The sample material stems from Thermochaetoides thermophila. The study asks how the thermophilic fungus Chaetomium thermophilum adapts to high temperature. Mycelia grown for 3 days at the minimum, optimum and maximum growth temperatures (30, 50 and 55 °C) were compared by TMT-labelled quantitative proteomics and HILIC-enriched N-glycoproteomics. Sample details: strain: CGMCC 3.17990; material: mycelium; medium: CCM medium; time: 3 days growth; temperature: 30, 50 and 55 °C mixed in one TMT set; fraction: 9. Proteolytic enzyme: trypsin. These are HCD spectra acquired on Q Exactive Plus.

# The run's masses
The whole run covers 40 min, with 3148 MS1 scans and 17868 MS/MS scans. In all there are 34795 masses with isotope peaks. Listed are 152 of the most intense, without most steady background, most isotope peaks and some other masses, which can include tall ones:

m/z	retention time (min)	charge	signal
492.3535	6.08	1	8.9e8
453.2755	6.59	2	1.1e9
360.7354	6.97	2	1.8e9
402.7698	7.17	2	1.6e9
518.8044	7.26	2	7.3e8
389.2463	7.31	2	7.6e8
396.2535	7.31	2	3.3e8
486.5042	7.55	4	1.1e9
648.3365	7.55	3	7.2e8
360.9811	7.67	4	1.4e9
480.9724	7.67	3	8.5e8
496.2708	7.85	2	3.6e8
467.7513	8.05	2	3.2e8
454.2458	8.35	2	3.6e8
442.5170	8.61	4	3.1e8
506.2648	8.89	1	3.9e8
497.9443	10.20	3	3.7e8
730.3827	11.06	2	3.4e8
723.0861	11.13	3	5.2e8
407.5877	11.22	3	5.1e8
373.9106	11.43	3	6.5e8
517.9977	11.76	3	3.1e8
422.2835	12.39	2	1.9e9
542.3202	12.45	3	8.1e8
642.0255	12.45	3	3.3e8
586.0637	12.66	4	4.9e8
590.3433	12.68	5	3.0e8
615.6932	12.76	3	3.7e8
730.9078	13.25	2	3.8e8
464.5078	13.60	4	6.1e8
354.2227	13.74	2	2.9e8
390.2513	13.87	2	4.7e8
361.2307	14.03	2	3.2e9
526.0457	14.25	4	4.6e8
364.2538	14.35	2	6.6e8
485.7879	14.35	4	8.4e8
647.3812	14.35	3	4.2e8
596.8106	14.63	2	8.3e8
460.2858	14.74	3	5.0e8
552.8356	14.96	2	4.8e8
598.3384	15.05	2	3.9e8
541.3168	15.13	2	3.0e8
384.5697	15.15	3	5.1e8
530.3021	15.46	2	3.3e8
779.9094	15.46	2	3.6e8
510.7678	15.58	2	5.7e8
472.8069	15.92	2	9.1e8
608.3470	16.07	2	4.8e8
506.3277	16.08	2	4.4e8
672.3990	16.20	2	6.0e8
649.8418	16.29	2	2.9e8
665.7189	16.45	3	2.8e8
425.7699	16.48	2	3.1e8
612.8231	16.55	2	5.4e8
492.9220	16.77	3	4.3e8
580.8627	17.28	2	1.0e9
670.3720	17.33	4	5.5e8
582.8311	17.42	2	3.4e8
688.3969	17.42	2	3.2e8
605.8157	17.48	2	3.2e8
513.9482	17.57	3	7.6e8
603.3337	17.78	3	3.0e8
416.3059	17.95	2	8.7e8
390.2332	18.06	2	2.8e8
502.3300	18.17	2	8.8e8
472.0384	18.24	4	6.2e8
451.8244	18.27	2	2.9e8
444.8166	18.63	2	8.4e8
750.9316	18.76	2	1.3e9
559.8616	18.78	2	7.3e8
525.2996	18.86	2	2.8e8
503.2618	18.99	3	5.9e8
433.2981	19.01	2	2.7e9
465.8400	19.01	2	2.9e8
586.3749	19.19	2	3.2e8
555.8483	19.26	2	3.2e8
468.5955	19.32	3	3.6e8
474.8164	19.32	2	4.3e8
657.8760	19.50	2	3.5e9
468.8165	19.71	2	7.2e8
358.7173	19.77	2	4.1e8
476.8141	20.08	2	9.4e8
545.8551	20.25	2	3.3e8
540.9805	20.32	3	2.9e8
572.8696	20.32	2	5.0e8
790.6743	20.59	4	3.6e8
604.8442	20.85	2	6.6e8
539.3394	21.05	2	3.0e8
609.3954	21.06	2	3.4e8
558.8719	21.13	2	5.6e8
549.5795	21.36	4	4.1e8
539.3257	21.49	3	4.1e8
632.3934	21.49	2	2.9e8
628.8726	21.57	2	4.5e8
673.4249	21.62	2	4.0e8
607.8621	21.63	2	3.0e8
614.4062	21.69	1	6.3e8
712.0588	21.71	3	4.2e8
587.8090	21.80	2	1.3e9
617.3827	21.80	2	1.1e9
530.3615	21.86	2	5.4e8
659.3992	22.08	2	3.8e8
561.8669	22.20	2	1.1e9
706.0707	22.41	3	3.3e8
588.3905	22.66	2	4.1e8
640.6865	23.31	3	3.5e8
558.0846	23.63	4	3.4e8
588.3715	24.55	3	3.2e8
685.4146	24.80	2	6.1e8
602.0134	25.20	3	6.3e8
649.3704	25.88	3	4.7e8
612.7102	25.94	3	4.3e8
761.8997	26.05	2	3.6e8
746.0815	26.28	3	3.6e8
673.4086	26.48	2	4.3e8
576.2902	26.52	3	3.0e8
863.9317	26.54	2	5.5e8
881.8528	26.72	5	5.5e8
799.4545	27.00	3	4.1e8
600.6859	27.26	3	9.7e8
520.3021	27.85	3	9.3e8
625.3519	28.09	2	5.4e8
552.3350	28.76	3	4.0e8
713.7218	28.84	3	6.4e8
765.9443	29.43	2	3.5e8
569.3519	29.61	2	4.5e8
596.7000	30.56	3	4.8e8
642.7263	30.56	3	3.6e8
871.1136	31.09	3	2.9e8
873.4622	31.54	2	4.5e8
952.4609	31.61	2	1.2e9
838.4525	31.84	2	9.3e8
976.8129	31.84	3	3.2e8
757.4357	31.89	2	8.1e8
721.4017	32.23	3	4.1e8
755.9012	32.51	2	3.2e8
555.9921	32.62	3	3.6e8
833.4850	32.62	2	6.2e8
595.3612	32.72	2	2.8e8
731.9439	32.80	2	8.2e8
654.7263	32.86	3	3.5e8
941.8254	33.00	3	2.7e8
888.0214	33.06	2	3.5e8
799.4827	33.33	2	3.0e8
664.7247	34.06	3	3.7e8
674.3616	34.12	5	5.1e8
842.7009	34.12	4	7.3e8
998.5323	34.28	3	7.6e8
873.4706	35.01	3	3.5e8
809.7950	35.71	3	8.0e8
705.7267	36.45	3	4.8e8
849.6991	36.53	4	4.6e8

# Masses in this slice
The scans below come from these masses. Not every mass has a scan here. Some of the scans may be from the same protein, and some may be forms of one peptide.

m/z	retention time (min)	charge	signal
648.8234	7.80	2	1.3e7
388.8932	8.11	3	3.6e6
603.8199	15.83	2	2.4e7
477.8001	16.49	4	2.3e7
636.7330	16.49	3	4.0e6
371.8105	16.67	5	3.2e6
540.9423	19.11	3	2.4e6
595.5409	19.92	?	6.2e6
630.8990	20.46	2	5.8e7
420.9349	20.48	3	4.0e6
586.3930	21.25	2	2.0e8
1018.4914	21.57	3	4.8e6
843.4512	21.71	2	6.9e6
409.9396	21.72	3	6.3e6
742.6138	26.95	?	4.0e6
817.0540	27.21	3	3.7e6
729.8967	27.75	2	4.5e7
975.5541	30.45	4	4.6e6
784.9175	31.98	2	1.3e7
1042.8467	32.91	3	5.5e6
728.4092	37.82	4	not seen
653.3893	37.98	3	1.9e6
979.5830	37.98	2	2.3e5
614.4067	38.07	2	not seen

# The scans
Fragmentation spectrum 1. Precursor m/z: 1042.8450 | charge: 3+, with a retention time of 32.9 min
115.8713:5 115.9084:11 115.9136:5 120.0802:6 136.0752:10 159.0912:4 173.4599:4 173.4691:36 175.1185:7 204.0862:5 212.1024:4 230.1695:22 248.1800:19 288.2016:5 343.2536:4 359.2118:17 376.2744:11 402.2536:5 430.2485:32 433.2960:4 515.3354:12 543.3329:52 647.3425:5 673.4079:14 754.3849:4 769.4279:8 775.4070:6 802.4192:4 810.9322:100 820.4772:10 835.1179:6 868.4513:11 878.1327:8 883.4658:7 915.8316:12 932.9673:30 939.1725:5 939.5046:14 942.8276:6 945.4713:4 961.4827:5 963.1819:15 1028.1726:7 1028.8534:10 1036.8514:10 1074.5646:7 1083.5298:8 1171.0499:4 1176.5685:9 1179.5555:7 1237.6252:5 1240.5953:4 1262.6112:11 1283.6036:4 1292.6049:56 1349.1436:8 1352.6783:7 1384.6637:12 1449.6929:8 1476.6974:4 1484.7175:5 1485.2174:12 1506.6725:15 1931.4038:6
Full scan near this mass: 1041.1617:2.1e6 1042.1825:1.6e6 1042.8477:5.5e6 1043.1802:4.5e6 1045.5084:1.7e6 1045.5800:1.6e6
Assignment: (+229.16)-EAIPENYTDEDIRNYLWQTLNSGR
Assignment confidence: 0.99
From: Citrate synthase (CTHT_0010810, G0S0Q0, Chaetomium thermophilum)
What each peak is: imm(Y) (136.0752), imm(W) (159.0912), y1 (175.1185), whole tag (230.1695), b1 (359.2118), a2 (402.2536), b2 (430.2485), a3 (515.3354), b3 (543.3329), y6 (647.3425), y12(2+) (754.3849), b5 (769.4279), y7 (775.4070), y13-NH3(2+) (802.4192), y13(2+) (810.9322), y14(2+) (868.4513), b6 (883.4658), y15(2+) (932.9673), y8 (961.4827), parent-H2O(3+) (1036.8514), y9 (1074.5646), b16(2+) (1083.5298), y19-NH3(2+) (1171.0499), b17(2+) (1176.5685), y19(2+) (1179.5555), y10 (1237.6252), b18(2+) (1240.5953), b9 (1262.6112), y21-H2O(2+) (1283.6036), y21(2+) (1292.6049), y22(2+) (1349.1436), y23(2+) (1384.6637), b23(2+) (1476.6974), b11 (1506.6725)

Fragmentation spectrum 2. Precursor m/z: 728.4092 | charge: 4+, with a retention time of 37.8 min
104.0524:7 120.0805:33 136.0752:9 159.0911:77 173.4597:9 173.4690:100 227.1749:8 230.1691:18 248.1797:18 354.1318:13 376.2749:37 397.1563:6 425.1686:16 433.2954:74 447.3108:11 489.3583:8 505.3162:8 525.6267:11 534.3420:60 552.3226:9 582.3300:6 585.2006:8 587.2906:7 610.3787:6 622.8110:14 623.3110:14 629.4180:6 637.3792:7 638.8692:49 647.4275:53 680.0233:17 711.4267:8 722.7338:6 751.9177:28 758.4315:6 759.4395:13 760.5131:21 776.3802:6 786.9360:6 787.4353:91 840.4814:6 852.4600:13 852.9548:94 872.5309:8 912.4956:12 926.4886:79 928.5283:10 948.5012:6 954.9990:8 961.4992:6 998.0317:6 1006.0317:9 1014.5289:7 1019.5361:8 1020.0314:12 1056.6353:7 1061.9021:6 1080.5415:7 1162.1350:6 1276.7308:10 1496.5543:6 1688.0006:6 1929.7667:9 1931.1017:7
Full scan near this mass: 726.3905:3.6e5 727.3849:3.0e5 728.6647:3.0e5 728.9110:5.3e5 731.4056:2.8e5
Assignment: (+229.16)-GK(+229.16)TGTEMLPEAMFWLLLTGK(+229.16)
Assignment confidence: 0.90
From: Citrate synthase (CTHT_0010810, G0S0Q0, Chaetomium thermophilum)
What each peak is: imm(M) (104.0524), imm(F) (120.0805), imm(W) (159.0911), int LL (227.1749), whole tag (230.1691), y1 (376.2749), y2 (433.2954), y3 (534.3420), b7(2+) (582.3300), y4-H2O (629.4180), b8(2+) (638.8692), y4 (647.4275), b10(2+) (751.9177), y5 (760.5131), b11(2+) (787.4353), b12(2+) (852.9548), b13(2+) (926.4886), b14(2+) (1019.5361), b14(2+) 13C (1020.0314), b8 (1276.7308)

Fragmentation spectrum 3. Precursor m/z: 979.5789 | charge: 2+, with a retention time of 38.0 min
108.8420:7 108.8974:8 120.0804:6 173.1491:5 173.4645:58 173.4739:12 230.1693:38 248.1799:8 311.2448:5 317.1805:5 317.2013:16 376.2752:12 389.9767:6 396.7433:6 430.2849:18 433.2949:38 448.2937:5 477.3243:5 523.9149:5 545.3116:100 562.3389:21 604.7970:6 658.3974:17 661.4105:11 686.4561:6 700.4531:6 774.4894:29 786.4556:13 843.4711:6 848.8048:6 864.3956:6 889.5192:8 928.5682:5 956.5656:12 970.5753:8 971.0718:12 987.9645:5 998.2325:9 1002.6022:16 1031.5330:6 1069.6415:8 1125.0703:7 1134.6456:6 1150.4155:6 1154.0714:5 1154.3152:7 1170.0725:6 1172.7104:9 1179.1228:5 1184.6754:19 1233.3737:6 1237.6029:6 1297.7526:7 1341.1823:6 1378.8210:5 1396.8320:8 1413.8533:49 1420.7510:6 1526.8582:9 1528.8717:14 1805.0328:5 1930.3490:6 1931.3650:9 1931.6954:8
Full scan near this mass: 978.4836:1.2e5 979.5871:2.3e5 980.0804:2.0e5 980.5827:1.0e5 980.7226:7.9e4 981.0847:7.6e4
Assignment: (+229.16)-SIN(+0.98)LQGILDLVEGK(+229.16)
Assignment confidence: 0.99
From: Citrate synthase (CTHT_0010810, G0S0Q0, Chaetomium thermophilum)
What each peak is: whole tag (230.1693), b1 (317.2013), y1 (376.2752), b2 (430.2849), y2 (433.2949), b3 (545.3116), y3 (562.3389), b4 (658.3974), y4 (661.4105), y5 (774.4894), b5 (786.4556), b6 (843.4711), y6 (889.5192), a7 (928.5682), b7 (956.5656), parent-H2O(2+) (970.5753), parent-NH3(2+) (971.0718), y7 (1002.6022), b8 (1069.6415), y9 (1172.7104), b9 (1184.6754), b10 (1297.7526), b11-H2O (1378.8210), b11 (1396.8320), y11 (1413.8533), y12 (1528.8717)

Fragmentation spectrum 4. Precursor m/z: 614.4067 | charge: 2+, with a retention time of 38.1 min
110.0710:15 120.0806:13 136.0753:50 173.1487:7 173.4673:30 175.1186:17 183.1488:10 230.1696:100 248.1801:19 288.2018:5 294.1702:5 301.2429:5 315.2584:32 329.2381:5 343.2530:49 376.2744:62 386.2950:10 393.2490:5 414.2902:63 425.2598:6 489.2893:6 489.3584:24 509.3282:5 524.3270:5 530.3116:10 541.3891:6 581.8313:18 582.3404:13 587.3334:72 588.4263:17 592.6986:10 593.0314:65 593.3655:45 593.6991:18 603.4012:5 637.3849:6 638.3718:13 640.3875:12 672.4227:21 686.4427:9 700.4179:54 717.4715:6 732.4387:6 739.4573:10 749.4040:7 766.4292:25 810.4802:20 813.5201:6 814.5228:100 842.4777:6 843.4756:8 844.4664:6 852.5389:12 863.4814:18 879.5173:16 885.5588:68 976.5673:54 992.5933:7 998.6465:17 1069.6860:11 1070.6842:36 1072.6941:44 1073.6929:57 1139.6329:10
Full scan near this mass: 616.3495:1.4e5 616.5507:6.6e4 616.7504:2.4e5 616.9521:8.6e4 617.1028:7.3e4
Assignment: (+229.16)-IAPEVLK(+229.16)
Assignment confidence: 0.75
Lower-ranked matches: (+229.16)-IAPEVIK(+229.16) (0.25)
These differ only by I and L, which have the same mass.
From: Citrate synthase (CTHT_0010810, G0S0Q0, Chaetomium thermophilum)
What each peak is under the best match: whole tag (230.1696), a1 (315.2584), b1 (343.2530), y1 (376.2744), a2 (386.2950), b2 (414.2902), y2 (489.3584), y3 (588.4263), b4 (640.3875), y4 (717.4715), b5 (739.4573), y5 (814.5228), b6 (852.5389), y6 (885.5588)

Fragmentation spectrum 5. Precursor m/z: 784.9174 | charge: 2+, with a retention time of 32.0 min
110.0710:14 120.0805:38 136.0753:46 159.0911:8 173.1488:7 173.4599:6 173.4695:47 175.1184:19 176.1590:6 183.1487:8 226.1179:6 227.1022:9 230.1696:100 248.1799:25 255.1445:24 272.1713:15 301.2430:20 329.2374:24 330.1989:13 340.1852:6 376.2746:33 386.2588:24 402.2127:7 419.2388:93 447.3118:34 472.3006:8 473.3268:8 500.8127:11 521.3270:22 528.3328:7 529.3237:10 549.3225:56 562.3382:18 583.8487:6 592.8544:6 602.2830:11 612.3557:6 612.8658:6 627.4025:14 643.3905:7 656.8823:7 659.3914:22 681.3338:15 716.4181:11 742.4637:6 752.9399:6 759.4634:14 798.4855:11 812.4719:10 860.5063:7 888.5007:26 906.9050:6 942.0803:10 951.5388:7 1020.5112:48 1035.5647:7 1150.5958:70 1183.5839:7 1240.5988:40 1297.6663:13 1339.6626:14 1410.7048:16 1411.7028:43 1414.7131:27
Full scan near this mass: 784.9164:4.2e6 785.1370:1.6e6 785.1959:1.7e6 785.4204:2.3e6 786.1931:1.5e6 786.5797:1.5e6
Assignment: (+229.16)-VGYPLEFDFPR
Assignment confidence: 0.99
From: ubiquitinyl hydrolase 1 (CTHT_0063590, G0SEF8, Chaetomium thermophilum)
What each peak is: imm(F) (120.0805), imm(Y) (136.0753), y1 (175.1184), whole tag (230.1696), y2-NH3 (255.1445), y2 (272.1713), a1 (301.2430), b1 (329.2374), int PLE (340.1852), b2 (386.2588), y3-NH3 (402.2127), y3 (419.2388), a3 (521.3270), b3 (549.3225), int PLEFD (602.2830), y5 (681.3338), b5 (759.4634), a6 (860.5063), b6 (888.5007), y8 (1020.5112), b7 (1035.5647), b8 (1150.5958), y9 (1183.5839), y10 (1240.5988), b9 (1297.6663)

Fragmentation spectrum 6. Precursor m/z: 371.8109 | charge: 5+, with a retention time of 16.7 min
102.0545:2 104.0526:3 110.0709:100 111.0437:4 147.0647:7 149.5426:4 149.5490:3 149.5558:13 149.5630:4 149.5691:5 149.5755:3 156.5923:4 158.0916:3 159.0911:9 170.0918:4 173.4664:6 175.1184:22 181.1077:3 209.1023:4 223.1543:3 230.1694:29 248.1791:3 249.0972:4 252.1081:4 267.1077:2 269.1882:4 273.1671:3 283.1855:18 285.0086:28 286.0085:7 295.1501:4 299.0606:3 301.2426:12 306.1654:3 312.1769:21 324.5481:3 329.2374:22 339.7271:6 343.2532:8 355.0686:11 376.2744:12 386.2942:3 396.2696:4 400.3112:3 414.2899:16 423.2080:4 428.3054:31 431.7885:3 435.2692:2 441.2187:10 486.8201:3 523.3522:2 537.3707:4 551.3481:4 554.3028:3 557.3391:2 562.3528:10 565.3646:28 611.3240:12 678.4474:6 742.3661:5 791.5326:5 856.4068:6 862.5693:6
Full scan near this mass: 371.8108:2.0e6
Assignment: (+229.16)-VVHILAHNMGLEHR
Assignment confidence: 0.99
From: Uncharacterized protein (CTHT_0007650, G0RYR7, Chaetomium thermophilum)
What each peak is: imm(E) (102.0545), imm(M) (104.0526), imm(H) (110.0709), y2(2+) (156.5923), y1-NH3 (158.0916), y1 (175.1184), int AH-CO (181.1077), int AH (209.1023), whole tag (230.1694), int EH-H2O (249.0972), int HN (252.1081), int EH (267.1077), b3(2+) (283.1855), y2-NH3 (295.1501), a1 (301.2426), y5(2+) (306.1654), y2 (312.1769), b1 (329.2374), b4(2+) (339.7271), b5(2+) (396.2696), a2 (400.3112), y3-H2O (423.2080), b2 (428.3054), b6(2+) (431.7885), int HILA (435.2692), y3 (441.2187), a3 (537.3707), y4 (554.3028), b8(2+) (557.3391), b3 (565.3646), y5 (611.3240), b4 (678.4474), y6 (742.3661), b5 (791.5326), y7 (856.4068), b6 (862.5693)

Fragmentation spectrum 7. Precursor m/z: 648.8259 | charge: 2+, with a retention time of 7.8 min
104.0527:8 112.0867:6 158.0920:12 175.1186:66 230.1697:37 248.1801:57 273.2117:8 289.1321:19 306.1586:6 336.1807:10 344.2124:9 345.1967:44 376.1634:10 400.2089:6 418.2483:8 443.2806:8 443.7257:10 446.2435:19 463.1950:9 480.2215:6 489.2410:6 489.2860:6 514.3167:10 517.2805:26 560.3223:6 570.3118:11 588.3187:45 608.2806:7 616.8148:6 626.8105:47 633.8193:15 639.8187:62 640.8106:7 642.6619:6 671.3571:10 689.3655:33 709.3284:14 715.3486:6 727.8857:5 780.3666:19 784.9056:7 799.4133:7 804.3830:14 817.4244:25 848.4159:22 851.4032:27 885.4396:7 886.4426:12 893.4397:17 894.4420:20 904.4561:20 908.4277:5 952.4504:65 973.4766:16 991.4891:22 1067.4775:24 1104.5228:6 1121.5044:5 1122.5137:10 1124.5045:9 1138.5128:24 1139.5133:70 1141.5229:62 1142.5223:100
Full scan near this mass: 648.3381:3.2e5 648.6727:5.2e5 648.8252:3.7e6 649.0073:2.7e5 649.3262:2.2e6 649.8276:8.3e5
Assignment: (+229.16)-DTAATQSSMR
Assignment confidence: 0.99
From: Uncharacterized protein (CTHT_0007650, G0RYR7, Chaetomium thermophilum)
What each peak is: imm(M) (104.0527), imm(R-NH3) (112.0867), y1-NH3 (158.0920), y1 (175.1186), whole tag (230.1697), y2-NH3 (289.1321), y2 (306.1586), b1 (345.1967), y3-NH3 (376.1634), a2 (418.2483), b2 (446.2435), y4-NH3 (463.1950), y4 (480.2215), a3 (489.2860), b3 (517.2805), a4 (560.3223), b4-H2O (570.3118), b4 (588.3187), y5 (608.2806), parent-H2O(2+) (639.8187), b5-H2O (671.3571), b5 (689.3655), y6 (709.3284), y7 (780.3666), b6-H2O (799.4133), b6 (817.4244), y8 (851.4032), b7-H2O (886.4426), b7 (904.4561), y9 (952.4504), b8-H2O (973.4766), b8 (991.4891), b9-H2O (1104.5228)

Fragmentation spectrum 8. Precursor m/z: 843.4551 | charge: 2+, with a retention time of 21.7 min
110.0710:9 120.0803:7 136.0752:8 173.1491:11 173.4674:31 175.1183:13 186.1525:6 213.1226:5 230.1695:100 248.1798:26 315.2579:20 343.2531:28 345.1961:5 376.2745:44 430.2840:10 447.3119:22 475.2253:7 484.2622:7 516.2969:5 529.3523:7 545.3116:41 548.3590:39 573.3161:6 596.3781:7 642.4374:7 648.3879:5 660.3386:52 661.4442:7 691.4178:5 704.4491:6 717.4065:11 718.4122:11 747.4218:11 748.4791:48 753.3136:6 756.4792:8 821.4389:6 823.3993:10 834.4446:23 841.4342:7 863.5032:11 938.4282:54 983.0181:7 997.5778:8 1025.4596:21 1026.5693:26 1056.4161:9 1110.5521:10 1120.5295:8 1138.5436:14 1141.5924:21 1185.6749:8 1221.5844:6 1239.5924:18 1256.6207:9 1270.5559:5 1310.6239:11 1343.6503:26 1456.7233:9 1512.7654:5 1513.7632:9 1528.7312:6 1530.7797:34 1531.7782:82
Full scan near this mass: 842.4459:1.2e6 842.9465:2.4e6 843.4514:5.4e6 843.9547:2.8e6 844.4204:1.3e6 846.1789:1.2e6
Assignment: (+229.16)-LSDDYDSITAK(+229.16)
Assignment confidence: 0.99
From: Hemerythrin-like domain-containing protein (CTHT_0020880, G0S3G0, Chaetomium thermophilum)
What each peak is: imm(Y) (136.0752), whole tag (230.1695), a1 (315.2579), b1 (343.2531), y1 (376.2745), b2 (430.2840), y2 (447.3119), b3 (545.3116), y3 (548.3590), b4 (660.3386), y4 (661.4442), y5 (748.4791), b5 (823.3993), parent-H2O(2+) (834.4446), y6 (863.5032), b6 (938.4282), b7 (1025.4596), y7 (1026.5693), a8 (1110.5521), b8-H2O (1120.5295), b8 (1138.5436), y8 (1141.5924), b9-H2O (1221.5844), b9 (1239.5924), y9 (1256.6207), b10 (1310.6239), y10 (1343.6503)

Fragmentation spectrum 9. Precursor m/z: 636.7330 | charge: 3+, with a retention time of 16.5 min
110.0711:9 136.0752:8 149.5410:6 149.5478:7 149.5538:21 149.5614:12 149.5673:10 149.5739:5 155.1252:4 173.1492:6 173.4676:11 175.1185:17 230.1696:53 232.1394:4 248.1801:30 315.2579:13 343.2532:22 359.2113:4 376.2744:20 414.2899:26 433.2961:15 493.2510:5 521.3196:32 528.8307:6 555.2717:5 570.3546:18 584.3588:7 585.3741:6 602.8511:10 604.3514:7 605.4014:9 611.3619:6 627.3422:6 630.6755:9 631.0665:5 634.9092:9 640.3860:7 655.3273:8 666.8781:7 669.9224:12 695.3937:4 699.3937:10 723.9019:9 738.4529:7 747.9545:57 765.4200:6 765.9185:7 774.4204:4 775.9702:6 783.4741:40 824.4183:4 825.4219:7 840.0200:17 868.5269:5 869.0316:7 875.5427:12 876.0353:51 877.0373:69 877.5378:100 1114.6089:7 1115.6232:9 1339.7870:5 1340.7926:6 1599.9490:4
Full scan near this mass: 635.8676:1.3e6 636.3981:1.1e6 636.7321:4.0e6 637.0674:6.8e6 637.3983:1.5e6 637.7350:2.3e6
Assignment: (+229.16)-IAPEVLK(+229.16)EHGK(+229.16)
Assignment confidence: 0.99
From: Citrate synthase (CTHT_0010810, G0S0Q0, Chaetomium thermophilum)
What each peak is: imm(H) (110.0711), whole tag (230.1696), a1 (315.2579), b1 (343.2532), y1 (376.2744), b2 (414.2899), y2 (433.2961), y5(2+) (528.8307), y3 (570.3546), y6(2+) (585.3741), b7(2+) (605.4014), y7(2+) (634.9092), b4 (640.3860), b8(2+) (669.9224), y4 (699.3937), b9(2+) (738.4529), y9(2+) (747.9545), y10(2+) (783.4741)

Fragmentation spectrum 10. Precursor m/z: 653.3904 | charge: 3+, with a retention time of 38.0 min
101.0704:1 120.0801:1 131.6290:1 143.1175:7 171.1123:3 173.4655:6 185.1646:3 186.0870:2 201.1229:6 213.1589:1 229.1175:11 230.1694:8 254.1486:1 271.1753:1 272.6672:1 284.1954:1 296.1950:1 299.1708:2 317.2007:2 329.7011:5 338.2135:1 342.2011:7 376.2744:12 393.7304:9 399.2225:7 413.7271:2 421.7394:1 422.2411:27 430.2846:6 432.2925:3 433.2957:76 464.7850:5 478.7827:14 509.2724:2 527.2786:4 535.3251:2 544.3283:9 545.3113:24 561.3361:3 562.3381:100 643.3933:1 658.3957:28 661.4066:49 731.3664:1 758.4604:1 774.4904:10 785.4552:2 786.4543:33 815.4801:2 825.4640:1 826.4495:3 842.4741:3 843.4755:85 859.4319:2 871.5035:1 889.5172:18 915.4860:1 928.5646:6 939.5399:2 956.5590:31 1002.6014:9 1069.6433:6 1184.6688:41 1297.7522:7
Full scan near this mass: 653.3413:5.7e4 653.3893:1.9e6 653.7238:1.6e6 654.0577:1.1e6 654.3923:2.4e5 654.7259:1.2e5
Same neutral mass as scan 3, in a different charge state and at about the same time. Recurring here: scan 3's b10, y1, y2, y3, y4, y5, y6 and y7.
Assignment: (+229.16)-SIN(+0.98)LQGILDLVEGK(+229.16)
Assignment confidence: 0.99
From: Citrate synthase (CTHT_0010810, G0S0Q0, Chaetomium thermophilum)
What each peak is: imm(Q) (101.0704), int GI-CO (143.1175), int GI (171.1123), int LV-CO (185.1646), int QG (186.0870), int IN(+0.98)-CO (201.1229), int LV (213.1589), int IN(+0.98) (229.1175), whole tag (230.1694), y3-H2O(2+) (272.6672), int GIL (284.1954), int LQG (299.1708), b1 (317.2007), int IN(+0.98)L (342.2011), y1 (376.2744), int GILD (399.2225), b2 (430.2846), y2 (433.2957), y3-H2O (544.3283), b3 (545.3113), y3 (562.3381), y4-H2O (643.3933), b4 (658.3957), y4 (661.4066), a5 (758.4604), y5 (774.4904), b5 (786.4543), a6 (815.4801), b6-H2O (825.4640), b6-NH3 (826.4495), b6 (843.4755), y6-H2O (871.5035), y6 (889.5172), a7 (928.5646), b7-NH3 (939.5399), b7 (956.5590), y7 (1002.6014), b8 (1069.6433), b9 (1184.6688), b10 (1297.7522)

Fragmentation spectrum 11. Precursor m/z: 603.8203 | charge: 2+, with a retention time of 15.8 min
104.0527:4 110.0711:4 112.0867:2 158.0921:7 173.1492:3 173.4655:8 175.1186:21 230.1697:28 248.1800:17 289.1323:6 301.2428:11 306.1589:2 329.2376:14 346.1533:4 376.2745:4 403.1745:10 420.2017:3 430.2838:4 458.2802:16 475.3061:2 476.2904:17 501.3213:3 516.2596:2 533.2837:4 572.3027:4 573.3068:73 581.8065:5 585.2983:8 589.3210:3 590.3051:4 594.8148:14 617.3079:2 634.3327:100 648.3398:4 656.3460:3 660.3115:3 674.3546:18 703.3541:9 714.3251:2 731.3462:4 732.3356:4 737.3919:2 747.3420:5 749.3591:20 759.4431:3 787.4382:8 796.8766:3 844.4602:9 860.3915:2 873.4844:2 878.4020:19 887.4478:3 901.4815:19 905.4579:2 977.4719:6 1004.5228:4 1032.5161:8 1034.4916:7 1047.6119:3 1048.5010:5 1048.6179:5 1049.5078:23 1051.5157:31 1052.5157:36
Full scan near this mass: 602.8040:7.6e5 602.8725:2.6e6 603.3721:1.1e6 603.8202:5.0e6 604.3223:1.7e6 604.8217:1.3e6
Assignment: (+229.16)-VEN(+0.98)TIGGMR
Assignment confidence: 0.99
From: Citrate synthase (CTHT_0010810, G0S0Q0, Chaetomium thermophilum)
What each peak is: imm(M) (104.0527), imm(R-NH3) (112.0867), y1-NH3 (158.0921), y1 (175.1186), whole tag (230.1697), y2-NH3 (289.1323), a1 (301.2428), y2 (306.1589), b1 (329.2376), y3-NH3 (346.1533), y4-NH3 (403.1745), y4 (420.2017), a2 (430.2838), b2 (458.2802), y5-NH3 (516.2596), y5 (533.2837), b3 (573.3068), parent-H2O(2+) (594.8148), y6-NH3 (617.3079), y6 (634.3327), b4-H2O (656.3460), b4 (674.3546), y7-H2O (731.3462), y7-NH3 (732.3356), y7 (749.3591), a5 (759.4431), b5 (787.4382), b6 (844.4602), y8-H2O (860.3915), a7 (873.4844), y8 (878.4020), b7 (901.4815), a8 (1004.5228), b8 (1032.5161)

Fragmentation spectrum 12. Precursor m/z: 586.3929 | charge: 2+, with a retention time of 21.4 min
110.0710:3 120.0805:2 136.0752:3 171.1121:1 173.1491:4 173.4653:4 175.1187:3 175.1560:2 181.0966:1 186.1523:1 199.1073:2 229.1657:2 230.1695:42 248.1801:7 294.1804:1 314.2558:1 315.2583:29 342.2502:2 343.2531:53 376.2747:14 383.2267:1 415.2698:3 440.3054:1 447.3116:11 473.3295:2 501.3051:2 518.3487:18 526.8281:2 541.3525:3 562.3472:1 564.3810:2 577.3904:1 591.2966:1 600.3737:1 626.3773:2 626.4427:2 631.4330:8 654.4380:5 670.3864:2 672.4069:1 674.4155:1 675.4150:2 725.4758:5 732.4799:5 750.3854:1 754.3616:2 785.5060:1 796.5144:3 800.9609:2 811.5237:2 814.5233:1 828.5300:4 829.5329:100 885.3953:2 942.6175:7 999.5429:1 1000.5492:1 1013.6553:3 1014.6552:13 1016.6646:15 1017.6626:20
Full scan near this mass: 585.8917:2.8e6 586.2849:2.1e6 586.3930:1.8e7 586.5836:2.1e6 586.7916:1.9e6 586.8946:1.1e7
Assignment: (+229.16)-LPTIAAK(+229.16)
Assignment confidence: 0.99
From: Citrate synthase (CTHT_0010810, G0S0Q0, Chaetomium thermophilum)
What each peak is: int PT-CO (171.1121), int PT-H2O (181.0966), int PT (199.1073), whole tag (230.1695), a1 (315.2583), b1 (343.2531), y1 (376.2747), int PTIA (383.2267), y6(2+) (415.2698), b2 (440.3054), y2 (447.3116), y3 (518.3487), b3 (541.3525), parent-H2O(2+) (577.3904), a4 (626.4427), y4 (631.4330), b4 (654.4380), b5 (725.4758), y5 (732.4799), b6 (796.5144), y6-H2O (811.5237), y6 (829.5329)

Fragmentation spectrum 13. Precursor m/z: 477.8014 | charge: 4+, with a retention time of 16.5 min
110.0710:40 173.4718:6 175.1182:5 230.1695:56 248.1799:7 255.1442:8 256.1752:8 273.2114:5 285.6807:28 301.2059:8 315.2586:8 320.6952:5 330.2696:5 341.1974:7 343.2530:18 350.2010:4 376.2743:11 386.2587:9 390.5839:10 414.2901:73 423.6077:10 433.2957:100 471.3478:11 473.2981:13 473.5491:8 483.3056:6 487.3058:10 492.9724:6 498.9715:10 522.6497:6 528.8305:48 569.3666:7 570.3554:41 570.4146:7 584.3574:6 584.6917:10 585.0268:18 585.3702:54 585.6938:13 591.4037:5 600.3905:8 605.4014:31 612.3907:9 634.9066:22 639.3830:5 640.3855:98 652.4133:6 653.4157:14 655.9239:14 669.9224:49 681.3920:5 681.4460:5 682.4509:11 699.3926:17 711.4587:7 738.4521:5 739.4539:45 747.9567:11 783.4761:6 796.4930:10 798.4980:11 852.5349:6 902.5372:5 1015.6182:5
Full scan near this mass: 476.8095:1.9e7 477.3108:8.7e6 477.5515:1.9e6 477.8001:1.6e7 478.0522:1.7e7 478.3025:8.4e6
Same neutral mass as scan 9, at another charge and at about the same time. Shared peaks include that scan's y2, y3, y4, y5(2+), y6(2+), y7(2+), y9(2+) and y10(2+).
Assignment: (+229.16)-IAPEVLK(+229.16)EHGK(+229.16)
Assignment confidence: 0.99
From: Citrate synthase (CTHT_0010810, G0S0Q0, Chaetomium thermophilum)
What each peak is: imm(H) (110.0710), whole tag (230.1695), y3(2+) (285.6807), a1 (315.2586), y4-H2O(2+) (341.1974), b1 (343.2530), y4(2+) (350.2010), y1 (376.2743), y6(3+) (390.5839), b2 (414.2901), y7(3+) (423.6077), y2 (433.2957), int LK(+229.16) (471.3478), parent-H2O(4+) (473.2981), parent-NH3(4+) (473.5491), int K(+229.16)E (487.3058), y9(3+) (498.9715), y10(3+) (522.6497), y5(2+) (528.8305), y3 (570.3554), int VLK(+229.16) (570.4146), y6(2+) (585.3702), int LK(+229.16)E (600.3905), b7(2+) (605.4014), a4 (612.3907), y7(2+) (634.9066), b4 (640.3855), b8(2+) (669.9224), y4-H2O (681.3920), y4 (699.3926), a5 (711.4587), b9(2+) (738.4521), b5 (739.4539), y9(2+) (747.9567), y10(2+) (783.4761), b6 (852.5349)

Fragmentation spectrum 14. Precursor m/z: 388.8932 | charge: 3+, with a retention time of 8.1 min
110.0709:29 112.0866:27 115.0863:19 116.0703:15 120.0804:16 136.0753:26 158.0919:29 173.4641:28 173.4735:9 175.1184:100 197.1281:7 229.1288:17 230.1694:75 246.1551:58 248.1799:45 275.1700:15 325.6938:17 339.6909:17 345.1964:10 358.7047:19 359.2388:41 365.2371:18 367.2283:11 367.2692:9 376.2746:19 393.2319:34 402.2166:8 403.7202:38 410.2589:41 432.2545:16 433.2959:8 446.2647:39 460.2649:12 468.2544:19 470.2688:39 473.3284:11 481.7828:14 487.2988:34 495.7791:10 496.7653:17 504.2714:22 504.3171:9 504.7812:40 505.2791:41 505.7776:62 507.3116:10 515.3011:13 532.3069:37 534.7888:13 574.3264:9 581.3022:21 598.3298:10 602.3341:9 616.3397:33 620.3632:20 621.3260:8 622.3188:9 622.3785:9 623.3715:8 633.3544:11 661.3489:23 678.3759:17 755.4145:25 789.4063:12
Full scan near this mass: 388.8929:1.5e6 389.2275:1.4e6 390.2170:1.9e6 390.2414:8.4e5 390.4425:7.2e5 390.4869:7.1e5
Assignment: (+229.16)-YREQIAR
Assignment confidence: 0.65
Lower-ranked matches: (+229.16)-YREQLAR (0.35)
These differ only by I and L, which have the same mass.
From: t-SNARE coiled-coil homology domain-containing protein (CTHT_0062890, G0SE89, Chaetomium thermophilum)
What each peak is under the best match: imm(R-NH3) (112.0866), imm(Y) (136.0753), y1-NH3 (158.0919), y1 (175.1184), y2-NH3 (229.1288), whole tag (230.1694), y2 (246.1551), b2(2+) (275.1700), b3(2+) (339.6909), y3 (359.2388), a1 (365.2371), b1 (393.2319), b4(2+) (403.7202), b5(2+) (460.2649), y4-NH3 (470.2688), y4 (487.2988), b6(2+) (495.7791), b2-NH3 (532.3069), y5-H2O (598.3298), y5 (616.3397), b3-NH3 (661.3489), b3 (678.3759), y6-NH3 (755.4145), b4-NH3 (789.4063)

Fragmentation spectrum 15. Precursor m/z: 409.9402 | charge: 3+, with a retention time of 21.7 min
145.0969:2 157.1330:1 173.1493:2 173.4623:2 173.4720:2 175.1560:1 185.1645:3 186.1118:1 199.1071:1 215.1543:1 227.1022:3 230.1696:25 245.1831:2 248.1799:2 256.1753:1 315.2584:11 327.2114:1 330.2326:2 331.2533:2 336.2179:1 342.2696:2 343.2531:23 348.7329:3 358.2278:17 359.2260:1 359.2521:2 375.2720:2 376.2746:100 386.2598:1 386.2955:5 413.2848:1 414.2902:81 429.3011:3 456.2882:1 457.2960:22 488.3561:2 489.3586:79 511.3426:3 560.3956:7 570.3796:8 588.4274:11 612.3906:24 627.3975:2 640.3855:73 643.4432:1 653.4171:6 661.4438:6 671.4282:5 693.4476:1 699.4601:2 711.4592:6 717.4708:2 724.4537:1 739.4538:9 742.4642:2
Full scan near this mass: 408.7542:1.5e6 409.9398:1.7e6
Compared with scan 13, this peptide measures about 680.38 Da lighter. Shared peaks include that scan's b1, b2, b4, b5 and y1. Shifted by that mass, divided by the ion's charge: that scan's y6(2+) to 245.1831 (y2(2+) here).
Assignment: (+229.16)-IAPEVLK(+229.16)
Assignment confidence: 0.75
Lower-ranked matches: (+229.16)-IAPEVIK(+229.16) (0.25)
These differ only by I and L, which have the same mass.
From: Citrate synthase (CTHT_0010810, G0S0Q0, Chaetomium thermophilum)
What each peak is under the best match: int PE-CO (199.1071), int PE (227.1022), whole tag (230.1696), y2(2+) (245.1831), a1 (315.2584), b1 (343.2531), y1-NH3 (359.2521), y1 (376.2746), a2 (386.2955), b2 (414.2902), y2 (489.3586), b3 (511.3426), y3 (588.4274), a4 (612.3906), b4 (640.3855), y4-H2O (699.4601), a5 (711.4592), y4 (717.4708), b5 (739.4538)

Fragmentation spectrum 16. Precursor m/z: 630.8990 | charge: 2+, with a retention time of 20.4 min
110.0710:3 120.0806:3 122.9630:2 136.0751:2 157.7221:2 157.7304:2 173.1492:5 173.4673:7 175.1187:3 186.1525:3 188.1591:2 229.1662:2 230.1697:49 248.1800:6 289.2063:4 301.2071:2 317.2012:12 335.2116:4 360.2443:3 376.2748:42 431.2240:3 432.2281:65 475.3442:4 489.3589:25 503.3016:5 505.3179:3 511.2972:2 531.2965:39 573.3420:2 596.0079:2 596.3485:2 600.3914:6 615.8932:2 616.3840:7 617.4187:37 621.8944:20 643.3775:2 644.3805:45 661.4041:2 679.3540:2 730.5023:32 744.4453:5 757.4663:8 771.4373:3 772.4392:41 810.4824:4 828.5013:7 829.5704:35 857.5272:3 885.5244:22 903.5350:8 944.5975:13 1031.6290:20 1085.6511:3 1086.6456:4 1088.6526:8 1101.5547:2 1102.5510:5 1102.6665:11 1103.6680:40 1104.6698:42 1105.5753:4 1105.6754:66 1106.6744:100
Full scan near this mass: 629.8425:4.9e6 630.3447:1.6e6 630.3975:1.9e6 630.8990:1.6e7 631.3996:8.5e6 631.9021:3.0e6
Assignment: (+229.16)-SDVIQLK(+229.16)
Assignment confidence: 0.99
From: Protein disulfide-isomerase (CTHT_0067360, G0SGS2, Chaetomium thermophilum)
What each peak is: whole tag (230.1697), a1 (289.2063), b1 (317.2012), y1 (376.2748), b2 (432.2281), y2 (489.3589), a3 (503.3016), b3 (531.2965), y3-NH3 (600.3914), a4 (616.3840), y3 (617.4187), parent-H2O(2+) (621.8944), b4 (644.3805), y4 (730.5023), a5 (744.4453), b5 (772.4392), y5 (829.5704), a6 (857.5272), b6 (885.5244), y6 (944.5975)

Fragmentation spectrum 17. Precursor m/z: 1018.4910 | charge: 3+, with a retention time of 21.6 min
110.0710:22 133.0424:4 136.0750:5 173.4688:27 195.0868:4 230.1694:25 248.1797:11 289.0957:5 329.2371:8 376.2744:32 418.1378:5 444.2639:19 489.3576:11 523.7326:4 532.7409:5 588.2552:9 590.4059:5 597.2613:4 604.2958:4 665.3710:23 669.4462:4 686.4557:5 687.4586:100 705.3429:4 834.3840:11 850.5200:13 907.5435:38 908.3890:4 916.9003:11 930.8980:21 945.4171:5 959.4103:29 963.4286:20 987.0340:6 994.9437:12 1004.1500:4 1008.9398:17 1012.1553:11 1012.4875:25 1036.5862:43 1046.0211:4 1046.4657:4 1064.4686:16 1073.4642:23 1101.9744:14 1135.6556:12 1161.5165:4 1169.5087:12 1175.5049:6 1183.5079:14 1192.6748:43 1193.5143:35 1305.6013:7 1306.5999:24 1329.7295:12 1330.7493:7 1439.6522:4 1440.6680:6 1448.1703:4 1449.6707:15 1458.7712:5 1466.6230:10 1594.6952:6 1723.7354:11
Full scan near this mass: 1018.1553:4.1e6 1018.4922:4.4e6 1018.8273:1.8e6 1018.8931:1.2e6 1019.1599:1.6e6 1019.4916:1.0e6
Assignment: (+229.16)-VDC(+57.02)TEETELC(+57.02)QEHGVEGYPTLK(+229.16) via the M+1 peak
Assignment confidence: 0.99
From: Protein disulfide-isomerase (CTHT_0067360, G0SGS2, Chaetomium thermophilum)
What each peak is: imm(H) (110.0710), imm(C(cam)) (133.0424), imm(Y) (136.0750), int HG (195.0868), whole tag (230.1694), int C(+57.02)Q (289.0957), b1 (329.2371), y1 (376.2744), int C(+57.02)QE (418.1378), b2 (444.2639), y2 (489.3576), y3 (590.4059), b3 (604.2958), y10(2+) (665.3710), y4-H2O (669.4462), y4 (687.4586), b4 (705.3429), b5 (834.3840), y5 (850.5200), y6 (907.5435), b13(2+) (930.8980), b6-H2O (945.4171), b14(2+) (959.4103), b6 (963.4286), b15(2+) (1008.9398), parent-H2O(3+) (1012.1553), parent-NH3(3+) (1012.4875), y7 (1036.5862), b7-H2O (1046.4657), b7 (1064.4686), b16(2+) (1073.4642), b17(2+) (1101.9744), y8 (1135.6556), b8-H2O (1175.5049), b18(2+) (1183.5079), y9 (1192.6748), b8 (1193.5143), b9 (1306.5999), y10 (1329.7295), y11 (1458.7712), b10 (1466.6230), b11 (1594.6952), b12 (1723.7354)

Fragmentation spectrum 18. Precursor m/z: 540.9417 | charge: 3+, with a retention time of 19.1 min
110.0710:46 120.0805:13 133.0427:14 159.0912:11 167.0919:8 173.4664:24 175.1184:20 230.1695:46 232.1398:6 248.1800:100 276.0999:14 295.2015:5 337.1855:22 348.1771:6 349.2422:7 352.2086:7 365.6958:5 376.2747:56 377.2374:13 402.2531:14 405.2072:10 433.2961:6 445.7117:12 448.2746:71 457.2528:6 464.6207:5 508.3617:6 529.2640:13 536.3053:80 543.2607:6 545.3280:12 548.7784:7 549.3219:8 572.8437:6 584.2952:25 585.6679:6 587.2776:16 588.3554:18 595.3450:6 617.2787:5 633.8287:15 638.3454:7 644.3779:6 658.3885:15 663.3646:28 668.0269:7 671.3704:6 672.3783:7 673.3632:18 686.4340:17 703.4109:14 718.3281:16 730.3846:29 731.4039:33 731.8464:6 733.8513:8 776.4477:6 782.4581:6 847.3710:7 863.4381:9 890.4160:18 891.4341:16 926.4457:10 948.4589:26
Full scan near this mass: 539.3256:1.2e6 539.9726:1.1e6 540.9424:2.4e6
Assignment: (+229.16)-FAPWC(+57.02)GHC(+57.02)K(+229.16)
Assignment confidence: 0.99
From: Protein disulfide-isomerase (CTHT_0067360, G0SGS2, Chaetomium thermophilum)
What each peak is: imm(H) (110.0710), imm(F) (120.0805), imm(C(cam)) (133.0427), imm(W) (159.0912), whole tag (230.1695), y3(2+) (337.1855), a1 (349.2422), y4(2+) (365.6958), y1 (376.2747), b1 (377.2374), y5(2+) (445.7117), b2 (448.2746), y2 (536.3053), b7(2+) (543.2607), b3 (545.3280), y7(2+) (587.2776), y3 (673.3632), a4 (703.4109), y4 (730.3846), b4 (731.4039), a5 (863.4381), y5 (890.4160), b5 (891.4341), b6 (948.4589)

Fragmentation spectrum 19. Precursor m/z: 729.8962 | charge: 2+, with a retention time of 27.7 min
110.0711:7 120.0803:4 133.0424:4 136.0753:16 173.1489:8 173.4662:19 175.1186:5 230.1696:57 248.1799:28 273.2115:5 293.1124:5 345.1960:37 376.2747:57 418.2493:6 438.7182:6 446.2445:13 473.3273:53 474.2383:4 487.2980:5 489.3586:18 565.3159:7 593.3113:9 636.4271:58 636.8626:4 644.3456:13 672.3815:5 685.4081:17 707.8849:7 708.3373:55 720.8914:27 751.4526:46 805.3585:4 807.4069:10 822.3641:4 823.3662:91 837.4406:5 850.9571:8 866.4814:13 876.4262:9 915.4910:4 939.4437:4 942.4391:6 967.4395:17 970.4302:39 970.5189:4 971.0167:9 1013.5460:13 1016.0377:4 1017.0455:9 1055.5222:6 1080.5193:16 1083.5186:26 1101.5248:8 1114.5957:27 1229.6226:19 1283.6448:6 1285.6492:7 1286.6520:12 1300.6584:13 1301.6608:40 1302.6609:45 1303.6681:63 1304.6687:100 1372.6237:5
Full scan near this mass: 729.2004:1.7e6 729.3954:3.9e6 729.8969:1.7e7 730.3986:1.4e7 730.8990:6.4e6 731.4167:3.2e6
Assignment: (+229.16)-DTFDDFIK(+229.16)
Assignment confidence: 0.99
From: Protein disulfide-isomerase (CTHT_0067360, G0SGS2, Chaetomium thermophilum)
What each peak is: imm(F) (120.0803), whole tag (230.1696), b1 (345.1960), y1 (376.2747), a2 (418.2493), b2 (446.2445), y2 (489.3586), a3 (565.3159), b3 (593.3113), y3 (636.4271), b4 (708.3373), parent-H2O(2+) (720.8914), y4 (751.4526), b5-H2O (805.3585), b5 (823.3662), y5 (866.4814), a6 (942.4391), b6 (970.4302), y6 (1013.5460), a7 (1055.5222), b7 (1083.5186), y7 (1114.5957)

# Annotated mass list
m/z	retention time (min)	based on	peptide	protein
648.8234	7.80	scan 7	(+229.16)-DTAATQSSMR	Uncharacterized protein (G0RYR7)
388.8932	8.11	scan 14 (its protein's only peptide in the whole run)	(+229.16)-YREQIAR (I or L uncertain)	t-SNARE coiled-coil homology domain-containing protein (G0SE89) (rests on one peptide)
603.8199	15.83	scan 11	(+229.16)-VEN(+0.98)TIGGMR	Citrate synthase (G0S0Q0)
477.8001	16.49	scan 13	(+229.16)-IAPEVLK(+229.16)EHGK(+229.16)	Citrate synthase (G0S0Q0)
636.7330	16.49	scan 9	(+229.16)-IAPEVLK(+229.16)EHGK(+229.16)	Citrate synthase (G0S0Q0)
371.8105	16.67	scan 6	(+229.16)-VVHILAHNMGLEHR	Uncharacterized protein (G0RYR7)
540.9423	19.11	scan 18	(+229.16)-FAPWC(+57.02)GHC(+57.02)K(+229.16)	Protein disulfide-isomerase (G0SGS2)
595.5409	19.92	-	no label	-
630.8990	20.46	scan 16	(+229.16)-SDVIQLK(+229.16)	Protein disulfide-isomerase (G0SGS2)
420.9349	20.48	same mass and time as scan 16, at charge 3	(+229.16)-SDVIQLK(+229.16)	Protein disulfide-isomerase (G0SGS2)
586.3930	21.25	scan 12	(+229.16)-LPTIAAK(+229.16)	Citrate synthase (G0S0Q0)
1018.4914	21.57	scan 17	(+229.16)-VDC(+57.02)TEETELC(+57.02)QEHGVEGYPTLK(+229.16) via the M+1 peak	Protein disulfide-isomerase (G0SGS2)
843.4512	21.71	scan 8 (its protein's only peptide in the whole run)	(+229.16)-LSDDYDSITAK(+229.16)	Hemerythrin-like domain-containing protein (G0S3G0) (rests on one peptide)
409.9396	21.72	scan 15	(+229.16)-IAPEVLK(+229.16) (I or L uncertain)	Citrate synthase (G0S0Q0)
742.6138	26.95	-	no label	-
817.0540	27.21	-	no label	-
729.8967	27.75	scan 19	(+229.16)-DTFDDFIK(+229.16)	Protein disulfide-isomerase (G0SGS2)
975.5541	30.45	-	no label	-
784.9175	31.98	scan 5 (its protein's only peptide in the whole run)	(+229.16)-VGYPLEFDFPR	ubiquitinyl hydrolase 1 (G0SEF8) (rests on one peptide)
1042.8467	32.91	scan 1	(+229.16)-EAIPENYTDEDIRNYLWQTLNSGR	Citrate synthase (G0S0Q0)
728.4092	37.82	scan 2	(+229.16)-GK(+229.16)TGTEMLPEAMFWLLLTGK(+229.16)	Citrate synthase (G0S0Q0)
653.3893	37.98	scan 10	(+229.16)-SIN(+0.98)LQGILDLVEGK(+229.16)	Citrate synthase (G0S0Q0)
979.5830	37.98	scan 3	(+229.16)-SIN(+0.98)LQGILDLVEGK(+229.16)	Citrate synthase (G0S0Q0)
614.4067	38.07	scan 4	(+229.16)-IAPEVLK(+229.16) (I or L uncertain)	Citrate synthase (G0S0Q0)

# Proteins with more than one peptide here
- Scans 1, 2, 3, 4, 9, 10, 11, 12, 13 and 15: 7 peptides of Citrate synthase (CTHT_0010810, G0S0Q0, Chaetomium thermophilum). These scans cover residues 68-76, 111-130, 212-218, 324-347, 392-402 and 460-473 of its 473 residues.
- Scans 6 and 7: 2 peptides of Uncharacterized protein (CTHT_0007650, G0RYR7, Chaetomium thermophilum). These scans cover residues 364-377 and 392-401 of its 631 residues.
- Scans 16, 17, 18 and 19: 4 peptides of Protein disulfide-isomerase (CTHT_0067360, G0SGS2, Chaetomium thermophilum). These scans cover residues 21-27, 29-36, 46-54 and 77-98 of its 519 residues.